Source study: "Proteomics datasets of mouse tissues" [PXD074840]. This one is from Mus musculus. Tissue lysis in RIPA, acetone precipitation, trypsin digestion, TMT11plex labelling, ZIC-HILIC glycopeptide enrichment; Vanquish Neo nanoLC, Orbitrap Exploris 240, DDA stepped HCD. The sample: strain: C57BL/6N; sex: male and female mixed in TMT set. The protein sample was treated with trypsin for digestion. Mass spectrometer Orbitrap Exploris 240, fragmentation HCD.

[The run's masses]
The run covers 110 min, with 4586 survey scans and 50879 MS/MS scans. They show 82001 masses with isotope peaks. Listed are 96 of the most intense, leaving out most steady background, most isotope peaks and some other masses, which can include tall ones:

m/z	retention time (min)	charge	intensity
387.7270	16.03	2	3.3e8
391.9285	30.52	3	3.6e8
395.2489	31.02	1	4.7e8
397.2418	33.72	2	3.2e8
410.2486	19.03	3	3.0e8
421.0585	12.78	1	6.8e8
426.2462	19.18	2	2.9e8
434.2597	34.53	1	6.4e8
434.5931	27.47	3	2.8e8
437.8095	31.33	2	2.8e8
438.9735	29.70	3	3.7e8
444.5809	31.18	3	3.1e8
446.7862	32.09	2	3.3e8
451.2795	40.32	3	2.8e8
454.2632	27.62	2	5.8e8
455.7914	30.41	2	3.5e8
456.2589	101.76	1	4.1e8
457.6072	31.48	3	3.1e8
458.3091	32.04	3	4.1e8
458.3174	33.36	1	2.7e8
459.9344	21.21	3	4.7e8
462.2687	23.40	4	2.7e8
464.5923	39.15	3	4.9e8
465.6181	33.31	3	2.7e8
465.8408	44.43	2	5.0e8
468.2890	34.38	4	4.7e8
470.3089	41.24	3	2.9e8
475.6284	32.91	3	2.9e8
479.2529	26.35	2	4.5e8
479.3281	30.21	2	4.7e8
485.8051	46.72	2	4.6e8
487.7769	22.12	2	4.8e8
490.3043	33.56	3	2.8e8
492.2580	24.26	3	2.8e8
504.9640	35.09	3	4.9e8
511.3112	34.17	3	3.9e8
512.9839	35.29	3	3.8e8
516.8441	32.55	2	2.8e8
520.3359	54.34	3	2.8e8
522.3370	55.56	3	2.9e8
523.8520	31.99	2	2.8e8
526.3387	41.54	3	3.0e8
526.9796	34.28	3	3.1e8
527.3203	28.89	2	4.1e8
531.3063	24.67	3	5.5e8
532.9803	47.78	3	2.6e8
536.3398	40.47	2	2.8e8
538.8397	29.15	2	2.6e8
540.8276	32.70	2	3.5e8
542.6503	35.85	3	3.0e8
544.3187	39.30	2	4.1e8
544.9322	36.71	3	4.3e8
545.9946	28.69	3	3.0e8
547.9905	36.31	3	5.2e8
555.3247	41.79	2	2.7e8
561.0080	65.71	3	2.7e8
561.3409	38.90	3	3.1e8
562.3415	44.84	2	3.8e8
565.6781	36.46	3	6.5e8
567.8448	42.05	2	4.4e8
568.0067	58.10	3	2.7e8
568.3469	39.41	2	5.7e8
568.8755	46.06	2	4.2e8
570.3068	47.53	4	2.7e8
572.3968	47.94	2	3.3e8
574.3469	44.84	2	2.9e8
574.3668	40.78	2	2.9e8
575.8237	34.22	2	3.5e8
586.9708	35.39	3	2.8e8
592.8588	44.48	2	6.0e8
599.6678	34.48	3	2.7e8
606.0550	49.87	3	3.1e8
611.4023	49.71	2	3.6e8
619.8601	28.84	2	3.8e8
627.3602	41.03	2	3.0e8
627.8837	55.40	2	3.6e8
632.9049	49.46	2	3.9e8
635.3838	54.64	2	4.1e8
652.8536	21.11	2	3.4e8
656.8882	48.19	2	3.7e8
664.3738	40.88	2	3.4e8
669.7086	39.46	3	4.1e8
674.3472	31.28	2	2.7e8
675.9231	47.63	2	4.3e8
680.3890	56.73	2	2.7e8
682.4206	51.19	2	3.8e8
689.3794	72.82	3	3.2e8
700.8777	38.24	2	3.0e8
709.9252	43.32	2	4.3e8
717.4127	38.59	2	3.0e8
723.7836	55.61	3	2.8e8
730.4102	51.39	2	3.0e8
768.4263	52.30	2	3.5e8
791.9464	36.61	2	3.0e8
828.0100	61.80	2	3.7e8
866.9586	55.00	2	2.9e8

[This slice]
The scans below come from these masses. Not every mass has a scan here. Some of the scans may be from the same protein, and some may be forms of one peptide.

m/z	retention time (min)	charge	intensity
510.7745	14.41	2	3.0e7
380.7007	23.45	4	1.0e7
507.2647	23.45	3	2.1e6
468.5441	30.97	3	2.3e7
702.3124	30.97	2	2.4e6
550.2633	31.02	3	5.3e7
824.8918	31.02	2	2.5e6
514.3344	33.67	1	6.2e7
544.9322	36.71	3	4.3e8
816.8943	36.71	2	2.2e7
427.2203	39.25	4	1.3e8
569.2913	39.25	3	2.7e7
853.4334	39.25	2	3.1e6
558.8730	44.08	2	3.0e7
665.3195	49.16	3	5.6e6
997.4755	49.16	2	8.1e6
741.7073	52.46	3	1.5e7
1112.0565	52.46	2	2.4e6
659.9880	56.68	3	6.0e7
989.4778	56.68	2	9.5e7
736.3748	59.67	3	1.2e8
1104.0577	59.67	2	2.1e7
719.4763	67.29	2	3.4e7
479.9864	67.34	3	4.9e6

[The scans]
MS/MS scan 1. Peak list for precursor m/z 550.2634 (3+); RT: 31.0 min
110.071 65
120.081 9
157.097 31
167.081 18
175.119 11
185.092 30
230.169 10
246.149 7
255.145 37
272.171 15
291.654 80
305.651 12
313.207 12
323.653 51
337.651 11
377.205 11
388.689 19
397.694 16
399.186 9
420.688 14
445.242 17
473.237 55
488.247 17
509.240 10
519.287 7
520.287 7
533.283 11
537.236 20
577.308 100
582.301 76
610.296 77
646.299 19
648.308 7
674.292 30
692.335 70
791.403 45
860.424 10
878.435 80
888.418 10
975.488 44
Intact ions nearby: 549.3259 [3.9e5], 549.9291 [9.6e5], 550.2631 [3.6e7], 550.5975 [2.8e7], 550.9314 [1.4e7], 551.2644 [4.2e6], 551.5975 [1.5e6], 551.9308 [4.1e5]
Sequence: (tmt)-M(ox)C(cam)HPSVDGFTPR
Confidence: 99%
From: Carbamoyl-phosphate synthase [ammonia], mitochondrial (Cps1, Q8C196)
Fragment assignments: 110.071 Imm-H; 120.081 Imm-F; 157.097 internal-PS-CO; 167.081 internal-PS-H2O; 175.119 y1; 185.092 internal-PS; 230.169 intact tag; 255.145 y2-NH3; 272.171 y2; 337.651 b3 2+; 377.205 b1; 399.186 internal-PSVD; 420.688 b5-H2O 2+; 473.237 b2-CH4SO; 488.247 y9 2+; 509.240 a2; 520.287 y4; 537.236 b2; 577.308 y5; 610.296 b3-CH4SO; 646.299 a3; 674.292 b3; 692.335 y6; 791.403 y7; 860.424 y8-H2O; 878.435 y8; 975.488 y9

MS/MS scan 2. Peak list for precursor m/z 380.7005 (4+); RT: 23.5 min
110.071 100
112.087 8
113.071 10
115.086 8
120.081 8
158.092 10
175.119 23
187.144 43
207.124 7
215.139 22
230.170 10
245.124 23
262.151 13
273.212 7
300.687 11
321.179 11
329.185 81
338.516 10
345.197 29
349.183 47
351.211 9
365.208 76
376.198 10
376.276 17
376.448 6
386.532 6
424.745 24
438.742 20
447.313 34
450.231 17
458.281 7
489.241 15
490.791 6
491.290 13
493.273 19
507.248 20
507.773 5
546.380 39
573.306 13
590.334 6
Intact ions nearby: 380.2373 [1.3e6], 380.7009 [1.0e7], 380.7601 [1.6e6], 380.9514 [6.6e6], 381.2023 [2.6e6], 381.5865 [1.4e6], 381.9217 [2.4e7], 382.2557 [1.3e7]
Sequence: (tmt)-DLDRFHGTSSR
Confidence: 99%
From: Carbamoyl-phosphate synthase [ammonia], mitochondrial (Cps1, Q8C196)
Fragment assignments: 110.071 Imm-H; 112.087 Imm-R-NH3; 120.081 Imm-F; 158.092 y1-NH3; 175.119 y1; 230.170 intact tag; 245.124 y2-NH3; 262.151 y2; 338.516 b6 3+; 345.197 b1; 349.183 y3; 365.208 b4 2+; 376.198 p-H2O 4+; 376.448 p-NH3 4+; 438.742 b5 2+; 450.231 y4; 458.281 b2; 489.241 y5-H2O; 507.248 y5; 573.306 b3

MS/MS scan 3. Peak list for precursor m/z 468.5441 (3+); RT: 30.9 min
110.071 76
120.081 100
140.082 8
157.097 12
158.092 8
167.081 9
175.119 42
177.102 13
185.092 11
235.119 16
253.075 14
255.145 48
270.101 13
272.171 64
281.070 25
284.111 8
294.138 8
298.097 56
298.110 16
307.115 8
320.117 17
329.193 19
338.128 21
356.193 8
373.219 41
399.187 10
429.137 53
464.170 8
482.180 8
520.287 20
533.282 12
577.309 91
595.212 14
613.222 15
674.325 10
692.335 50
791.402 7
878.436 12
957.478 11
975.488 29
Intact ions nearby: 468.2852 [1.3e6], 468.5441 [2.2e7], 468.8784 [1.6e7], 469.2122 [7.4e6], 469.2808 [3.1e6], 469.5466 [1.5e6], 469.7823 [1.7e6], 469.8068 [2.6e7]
Compared with scan 1, the neutral mass is about 245.16 Da lighter. Recurring here: that scan's y1, y2, y4, y5, y6, y7, y8 and y9. Shifted by that mass: that scan's b3 to 429.137.
Sequence: MC(cam)HPSVDGFTPR
Confidence: 99%
From: Carbamoyl-phosphate synthase [ammonia], mitochondrial (Cps1, Q8C196)
Fragment assignments: 110.071 Imm-H; 120.081 Imm-F; 157.097 internal-PS-CO; 158.092 y1-NH3; 167.081 internal-PS-H2O; 175.119 y1; 185.092 internal-PS; 235.119 internal-HP; 255.145 y2-NH3; 270.101 internal-C(cam)H-CO; 272.171 y2; 298.097 internal-C(cam)H; 298.110 b5-H2O 2+; 307.115 b5 2+; 356.193 y3-NH3; 373.219 y3; 399.187 internal-PSVD; 429.137 b3; 482.180 internal-C(cam)HPS; 520.287 y4; 577.309 y5; 595.212 b5-H2O; 613.222 b5; 674.325 y6-H2O; 692.335 y6; 791.402 y7; 878.436 y8; 957.478 y9-H2O; 975.488 y9

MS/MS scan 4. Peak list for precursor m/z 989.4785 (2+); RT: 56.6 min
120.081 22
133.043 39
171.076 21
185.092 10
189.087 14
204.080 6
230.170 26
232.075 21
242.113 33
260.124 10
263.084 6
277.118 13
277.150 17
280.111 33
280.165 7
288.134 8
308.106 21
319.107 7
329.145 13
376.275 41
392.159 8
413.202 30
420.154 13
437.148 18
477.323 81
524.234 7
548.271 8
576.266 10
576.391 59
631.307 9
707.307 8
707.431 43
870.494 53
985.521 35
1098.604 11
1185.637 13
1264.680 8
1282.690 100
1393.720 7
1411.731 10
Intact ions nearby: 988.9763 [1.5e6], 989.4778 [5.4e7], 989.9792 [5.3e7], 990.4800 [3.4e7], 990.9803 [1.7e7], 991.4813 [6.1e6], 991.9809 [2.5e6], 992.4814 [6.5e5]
Sequence: TSAC(cam)FEPSLDYMVTK(tmt)
Confidence: 99%
From: Carbamoyl-phosphate synthase [ammonia], mitochondrial (Cps1, Q8C196)
Fragment assignments: 120.081 Imm-F; 133.043 Imm-C(cam); 171.076 b2-H2O; 185.092 internal-PS; 189.087 b2; 204.080 internal-AC(cam)-CO; 230.170 intact tag; 232.075 internal-AC(cam); 242.113 b3-H2O; 260.124 b3; 277.118 internal-FE; 280.111 internal-C(cam)F-CO; 308.106 internal-C(cam)F; 319.107 internal-SAC(cam); 376.275 y1; 392.159 a4; 413.202 internal-PSLD; 420.154 b4; 437.148 internal-C(cam)FE; 477.323 y2; 576.266 internal-PSLDY; 576.391 y3; 707.307 internal-PSLDYM; 707.431 y4; 870.494 y5; 985.521 y6; 1098.604 y7; 1185.637 y8; 1264.680 y9-H2O; 1282.690 y9; 1393.720 y10-H2O; 1411.731 y10

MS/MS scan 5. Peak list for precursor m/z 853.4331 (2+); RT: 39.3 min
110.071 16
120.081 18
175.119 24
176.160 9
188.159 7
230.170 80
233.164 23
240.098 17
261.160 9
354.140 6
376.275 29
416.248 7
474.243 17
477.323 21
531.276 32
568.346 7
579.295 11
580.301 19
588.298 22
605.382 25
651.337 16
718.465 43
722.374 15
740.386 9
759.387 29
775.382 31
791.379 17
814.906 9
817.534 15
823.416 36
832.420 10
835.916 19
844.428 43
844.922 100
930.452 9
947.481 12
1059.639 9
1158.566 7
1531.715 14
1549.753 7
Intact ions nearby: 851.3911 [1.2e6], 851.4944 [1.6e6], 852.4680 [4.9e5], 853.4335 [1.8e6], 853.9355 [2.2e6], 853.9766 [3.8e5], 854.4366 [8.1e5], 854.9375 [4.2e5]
Against scan 2, the neutral mass is about 186.08 Da heavier. Recurring here: scan 2's y1. Shifted by that mass: scan 2's b1 to 531.276 (b2 here), b3 to 759.387 (b4 here).
Sequence: (tmt)-WDLDRFHGTSSR
Confidence: 90%
From: Carbamoyl-phosphate synthase [ammonia], mitochondrial (Cps1, Q8C196)
Fragment assignments: 110.071 Imm-H; 120.081 Imm-F; 175.119 y1; 230.170 intact tag; 416.248 b1; 474.243 y8 2+; 531.276 b2; 579.295 y10-H2O 2+; 588.298 y10 2+; 759.387 b4; 791.379 y7; 844.428 p-H2O 2+; 844.922 p-NH3 2+; 930.452 y8-NH3; 947.481 y8; 1158.566 y10-NH3

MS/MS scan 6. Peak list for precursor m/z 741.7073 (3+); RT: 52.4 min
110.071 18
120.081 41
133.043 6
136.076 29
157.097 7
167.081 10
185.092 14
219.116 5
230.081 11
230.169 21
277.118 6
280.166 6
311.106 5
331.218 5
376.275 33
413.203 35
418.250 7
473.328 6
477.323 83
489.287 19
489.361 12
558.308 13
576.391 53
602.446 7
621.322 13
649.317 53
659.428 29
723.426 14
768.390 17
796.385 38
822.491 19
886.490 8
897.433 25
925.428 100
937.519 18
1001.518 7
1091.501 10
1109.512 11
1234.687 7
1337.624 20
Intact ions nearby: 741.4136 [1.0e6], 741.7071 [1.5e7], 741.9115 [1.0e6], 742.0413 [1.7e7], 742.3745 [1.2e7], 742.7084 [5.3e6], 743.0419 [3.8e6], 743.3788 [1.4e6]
Compared with scan 4, this peptide measures about 245.16 Da heavier. Recurring here: scan 4's y1, y2 and y3.
Sequence: (tmt)-TSAC(cam)FEPSLDYM(ox)VTK(tmt)
Confidence: 99%
From: Carbamoyl-phosphate synthase [ammonia], mitochondrial (Cps1, Q8C196)
Fragment assignments: 120.081 Imm-F; 133.043 Imm-C(cam); 136.076 Imm-Y; 157.097 internal-PS-CO; 167.081 internal-PS-H2O; 185.092 internal-PS; 230.169 intact tag; 277.118 internal-FE; 311.106 internal-YM(ox); 331.218 b1; 376.275 y1; 413.203 internal-PSLD; 418.250 b2; 477.323 y2; 489.287 b3; 576.391 y3; 621.322 a4; 649.317 b4; 659.428 y4-CH4SO; 723.426 y4; 768.390 a5; 796.385 b5; 822.491 y5-CH4SO; 886.490 y5; 897.433 a6; 925.428 b6; 937.519 y6-CH4SO; 1001.518 y6; 1091.501 b8-H2O; 1109.512 b8; 1234.687 y9-CH4SO; 1337.624 b10

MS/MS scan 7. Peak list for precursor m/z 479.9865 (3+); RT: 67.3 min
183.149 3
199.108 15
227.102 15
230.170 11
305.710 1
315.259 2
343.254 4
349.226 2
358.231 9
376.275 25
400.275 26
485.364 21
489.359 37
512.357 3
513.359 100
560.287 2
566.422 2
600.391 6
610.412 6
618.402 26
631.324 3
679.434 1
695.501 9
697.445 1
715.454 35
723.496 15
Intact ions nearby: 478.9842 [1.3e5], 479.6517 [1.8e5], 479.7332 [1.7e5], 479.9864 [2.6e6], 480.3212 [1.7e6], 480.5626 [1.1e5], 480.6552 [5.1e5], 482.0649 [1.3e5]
Sequence: (tmt)-LGIPLPEIK(tmt)
Confidence: 99%
From: Carbamoyl-phosphate synthase [ammonia], mitochondrial (Cps1, Q8C196)
Fragment assignments: 199.108 internal-PE-CO; 227.102 internal-PE; 230.170 intact tag; 315.259 a1; 343.254 b1; 349.226 y4-H2O 2+; 358.231 y4 2+; 376.275 y1; 400.275 b2; 485.364 a3; 489.359 y2; 513.359 b3; 600.391 y3-H2O; 610.412 b4; 618.402 y3; 695.501 a5; 697.445 y4-H2O; 715.454 y4; 723.496 b5

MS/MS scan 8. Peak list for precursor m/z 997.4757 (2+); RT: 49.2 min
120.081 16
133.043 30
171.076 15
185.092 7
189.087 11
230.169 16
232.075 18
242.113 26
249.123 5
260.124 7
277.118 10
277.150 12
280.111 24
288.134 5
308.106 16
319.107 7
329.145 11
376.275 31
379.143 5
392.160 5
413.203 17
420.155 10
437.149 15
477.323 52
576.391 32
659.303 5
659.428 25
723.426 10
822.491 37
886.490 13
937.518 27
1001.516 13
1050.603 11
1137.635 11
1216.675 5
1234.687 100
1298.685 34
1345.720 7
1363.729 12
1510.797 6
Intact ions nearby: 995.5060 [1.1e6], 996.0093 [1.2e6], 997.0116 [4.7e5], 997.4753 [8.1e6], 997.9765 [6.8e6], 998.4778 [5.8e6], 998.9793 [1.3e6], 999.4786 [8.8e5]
Relative to scan 6, this peptide measures about 229.16 Da lighter. Recurring here: that scan's y1, y2, y3, y4, y5 and y6. Moved by the same mass: scan 6's b2 to 189.087, b3 to 260.124, b4 to 420.155.
Sequence: TSAC(cam)FEPSLDYM(ox)VTK(tmt)
Confidence: 99%
From: Carbamoyl-phosphate synthase [ammonia], mitochondrial (Cps1, Q8C196)
Fragment assignments: 120.081 Imm-F; 133.043 Imm-C(cam); 171.076 b2-H2O; 189.087 b2; 230.169 intact tag; 242.113 b3-H2O; 260.124 b3; 319.107 internal-SAC(cam); 376.275 y1; 379.143 internal-AC(cam)F; 392.160 a4; 413.203 internal-PSLD; 420.155 b4; 437.149 internal-C(cam)FE; 477.323 y2; 576.391 y3; 659.428 y4-CH4SO; 723.426 y4; 822.491 y5-CH4SO; 886.490 y5; 937.518 y6-CH4SO; 1001.516 y6; 1050.603 y7-CH4SO; 1137.635 y8-CH4SO; 1234.687 y9-CH4SO; 1298.685 y9; 1363.729 y10-CH4SO; 1510.797 y11-CH4SO

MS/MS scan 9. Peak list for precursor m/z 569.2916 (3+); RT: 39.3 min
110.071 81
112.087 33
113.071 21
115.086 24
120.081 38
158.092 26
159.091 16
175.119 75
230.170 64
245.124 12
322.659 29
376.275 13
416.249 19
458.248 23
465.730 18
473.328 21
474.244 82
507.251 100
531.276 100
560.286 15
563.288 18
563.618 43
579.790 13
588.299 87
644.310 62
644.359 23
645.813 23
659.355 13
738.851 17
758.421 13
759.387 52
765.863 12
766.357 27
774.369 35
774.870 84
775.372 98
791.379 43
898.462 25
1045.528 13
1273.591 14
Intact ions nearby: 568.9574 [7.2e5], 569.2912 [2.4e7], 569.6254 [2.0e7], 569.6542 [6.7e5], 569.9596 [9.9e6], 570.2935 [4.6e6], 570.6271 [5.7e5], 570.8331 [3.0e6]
The same neutral mass as scan 5, at another charge and at about the same time. Recurring here: that scan's b1, b2, b4, y1, y7, y8 2+ and y10 2+.
Sequence: (tmt)-WDLDRFHGTSSR
Confidence: 99%
From: Carbamoyl-phosphate synthase [ammonia], mitochondrial (Cps1, Q8C196)
Fragment assignments: 110.071 Imm-H; 112.087 Imm-R-NH3; 120.081 Imm-F; 158.092 y1-NH3; 159.091 Imm-W; 175.119 y1; 230.170 intact tag; 245.124 y2-NH3; 322.659 y6 2+; 416.249 b1; 458.248 b5 2+; 465.730 y8-NH3 2+; 474.244 y8 2+; 507.251 y5; 531.276 b2; 563.288 p-H2O 3+; 563.618 p-NH3 3+; 579.790 y10-NH3 2+; 588.299 y10 2+; 644.310 y6; 644.359 b3; 645.813 y11 2+; 759.387 b4; 791.379 y7; 898.462 b5-NH3; 1045.528 b6-NH3; 1273.591 y11-NH3

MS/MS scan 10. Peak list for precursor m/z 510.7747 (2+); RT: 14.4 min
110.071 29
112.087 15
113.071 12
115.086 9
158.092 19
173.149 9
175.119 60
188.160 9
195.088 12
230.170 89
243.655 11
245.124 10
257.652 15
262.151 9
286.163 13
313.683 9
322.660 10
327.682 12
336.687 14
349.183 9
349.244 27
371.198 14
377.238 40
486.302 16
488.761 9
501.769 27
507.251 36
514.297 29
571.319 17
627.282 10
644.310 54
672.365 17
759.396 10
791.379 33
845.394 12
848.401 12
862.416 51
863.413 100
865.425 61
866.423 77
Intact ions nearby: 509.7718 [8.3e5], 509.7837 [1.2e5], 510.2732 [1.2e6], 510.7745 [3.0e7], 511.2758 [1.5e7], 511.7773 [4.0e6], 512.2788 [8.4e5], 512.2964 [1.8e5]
Compared with scan 2, the neutral mass is about 499.24 Da lighter. The peaks in common include scan 2's y1, y2, y3 and y5.
Sequence: (tmt)-FHGTSSR
Confidence: 99%
From: Carbamoyl-phosphate synthase [ammonia], mitochondrial (Cps1, Q8C196)
Fragment assignments: 110.071 Imm-H; 112.087 Imm-R-NH3; 158.092 y1-NH3; 175.119 y1; 195.088 internal-HG; 230.170 intact tag; 245.124 y2-NH3; 262.151 y2; 322.660 y6 2+; 327.682 b4-H2O 2+; 336.687 b4 2+; 349.183 y3; 349.244 a1; 371.198 b5-H2O 2+; 377.238 b1; 486.302 a2; 501.769 p-H2O 2+; 507.251 y5; 514.297 b2; 571.319 b3; 627.282 y6-NH3; 644.310 y6; 672.365 b4; 759.396 b5

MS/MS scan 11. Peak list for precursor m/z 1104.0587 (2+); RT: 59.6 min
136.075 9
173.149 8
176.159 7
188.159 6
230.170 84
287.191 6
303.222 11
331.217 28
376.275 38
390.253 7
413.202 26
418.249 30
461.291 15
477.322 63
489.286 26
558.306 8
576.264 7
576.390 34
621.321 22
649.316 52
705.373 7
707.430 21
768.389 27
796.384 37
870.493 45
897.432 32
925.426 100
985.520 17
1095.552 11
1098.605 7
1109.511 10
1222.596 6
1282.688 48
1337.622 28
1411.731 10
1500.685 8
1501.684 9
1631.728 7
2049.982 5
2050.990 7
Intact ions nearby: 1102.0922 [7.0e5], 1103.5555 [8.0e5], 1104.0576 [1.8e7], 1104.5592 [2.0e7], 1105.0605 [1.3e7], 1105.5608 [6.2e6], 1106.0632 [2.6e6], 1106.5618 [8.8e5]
Compared with scan 4, the neutral mass is about 229.16 Da heavier. Shared peaks include scan 4's y2, y3, y4, y5, y6, y7, y9 and y10. Shifted by that mass: scan 4's b2 to 418.249, b3 to 489.286, b4 to 649.316.
Sequence: (tmt)-TSAC(cam)FEPSLDYMVTK(tmt)
Confidence: 99%
From: Carbamoyl-phosphate synthase [ammonia], mitochondrial (Cps1, Q8C196)
Fragment assignments: 136.075 Imm-Y; 230.170 intact tag; 303.222 a1; 331.217 b1; 376.275 y1; 390.253 a2; 413.202 internal-PSLD; 418.249 b2; 461.291 a3; 477.322 y2; 489.286 b3; 576.264 internal-PSLDY; 576.390 y3; 621.321 a4; 649.316 b4; 707.430 y4; 768.389 a5; 796.384 b5; 870.493 y5; 897.432 a6; 925.426 b6; 985.520 y6; 1095.552 p-NH3 2+; 1098.605 y7; 1109.511 b8; 1222.596 b9; 1282.688 y9; 1337.622 b10; 1411.731 y10; 1500.685 b11; 1501.684 b11 isotope; 1631.728 b12

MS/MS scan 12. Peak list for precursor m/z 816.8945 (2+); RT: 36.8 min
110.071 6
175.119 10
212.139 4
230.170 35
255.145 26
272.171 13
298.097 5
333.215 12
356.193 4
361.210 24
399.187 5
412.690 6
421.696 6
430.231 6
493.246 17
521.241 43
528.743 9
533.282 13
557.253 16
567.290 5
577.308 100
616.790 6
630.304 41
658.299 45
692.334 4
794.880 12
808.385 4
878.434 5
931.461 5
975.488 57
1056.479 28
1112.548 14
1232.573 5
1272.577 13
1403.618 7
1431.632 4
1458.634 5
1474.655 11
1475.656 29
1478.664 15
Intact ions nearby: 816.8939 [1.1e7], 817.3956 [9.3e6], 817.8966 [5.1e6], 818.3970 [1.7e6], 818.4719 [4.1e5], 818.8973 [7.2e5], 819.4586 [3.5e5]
Compared with scan 3, this peptide measures about 229.16 Da heavier. The peaks in common include that scan's y1, y2, y5, y6, y8 and y9. Shifted by that mass: scan 3's b3 to 658.299.
Sequence: (tmt)-MC(cam)HPSVDGFTPR
Confidence: 99%
From: Carbamoyl-phosphate synthase [ammonia], mitochondrial (Cps1, Q8C196)
Fragment assignments: 110.071 Imm-H; 175.119 y1; 230.170 intact tag; 255.145 y2-NH3; 272.171 y2; 298.097 internal-C(cam)H; 333.215 a1; 356.193 y3-NH3; 361.210 b1; 399.187 internal-PSVD; 493.246 a2; 521.241 b2; 528.743 b7 2+; 557.253 b8 2+; 577.308 y5; 630.304 a3; 658.299 b3; 692.334 y6; 808.385 p-NH3 2+; 878.434 y8; 975.488 y9; 1056.479 b7; 1112.548 y10; 1272.577 y11

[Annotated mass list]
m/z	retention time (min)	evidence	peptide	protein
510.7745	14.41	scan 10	(tmt)-FHGTSSR	Cps1
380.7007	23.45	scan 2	(tmt)-DLDRFHGTSSR	Cps1
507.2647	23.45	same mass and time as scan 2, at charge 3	(tmt)-DLDRFHGTSSR	Cps1
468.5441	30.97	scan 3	MC(cam)HPSVDGFTPR	Cps1
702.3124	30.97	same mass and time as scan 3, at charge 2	MC(cam)HPSVDGFTPR	Cps1
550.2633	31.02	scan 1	(tmt)-M(ox)C(cam)HPSVDGFTPR	Cps1
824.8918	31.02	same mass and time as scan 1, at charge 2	(tmt)-M(ox)C(cam)HPSVDGFTPR	Cps1
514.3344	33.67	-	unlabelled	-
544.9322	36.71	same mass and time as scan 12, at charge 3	(tmt)-MC(cam)HPSVDGFTPR	Cps1
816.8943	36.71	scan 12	(tmt)-MC(cam)HPSVDGFTPR	Cps1
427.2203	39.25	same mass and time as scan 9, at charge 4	(tmt)-WDLDRFHGTSSR	Cps1
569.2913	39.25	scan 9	(tmt)-WDLDRFHGTSSR	Cps1
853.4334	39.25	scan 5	(tmt)-WDLDRFHGTSSR	Cps1
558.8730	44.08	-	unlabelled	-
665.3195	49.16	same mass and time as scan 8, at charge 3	TSAC(cam)FEPSLDYM(ox)VTK(tmt)	Cps1
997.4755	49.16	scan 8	TSAC(cam)FEPSLDYM(ox)VTK(tmt)	Cps1
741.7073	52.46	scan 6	(tmt)-TSAC(cam)FEPSLDYM(ox)VTK(tmt)	Cps1
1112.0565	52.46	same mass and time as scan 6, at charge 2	(tmt)-TSAC(cam)FEPSLDYM(ox)VTK(tmt)	Cps1
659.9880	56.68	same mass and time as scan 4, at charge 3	TSAC(cam)FEPSLDYMVTK(tmt)	Cps1
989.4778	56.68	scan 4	TSAC(cam)FEPSLDYMVTK(tmt)	Cps1
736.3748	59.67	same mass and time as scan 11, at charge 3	(tmt)-TSAC(cam)FEPSLDYMVTK(tmt)	Cps1
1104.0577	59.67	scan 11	(tmt)-TSAC(cam)FEPSLDYMVTK(tmt)	Cps1
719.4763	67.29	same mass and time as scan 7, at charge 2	(tmt)-LGIPLPEIK(tmt)	Cps1
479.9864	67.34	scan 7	(tmt)-LGIPLPEIK(tmt)	Cps1

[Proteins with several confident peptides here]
- Scans 1, 2, 3, 4, 5, 6, 7, 8, 9, 10, 11 and 12: 6 peptides of Carbamoyl-phosphate synthase [ammonia], mitochondrial (Cps1, Q8C196). These scans cover residues 743-751, 758-772, 776-787 and 815-826 of its 1500 residues.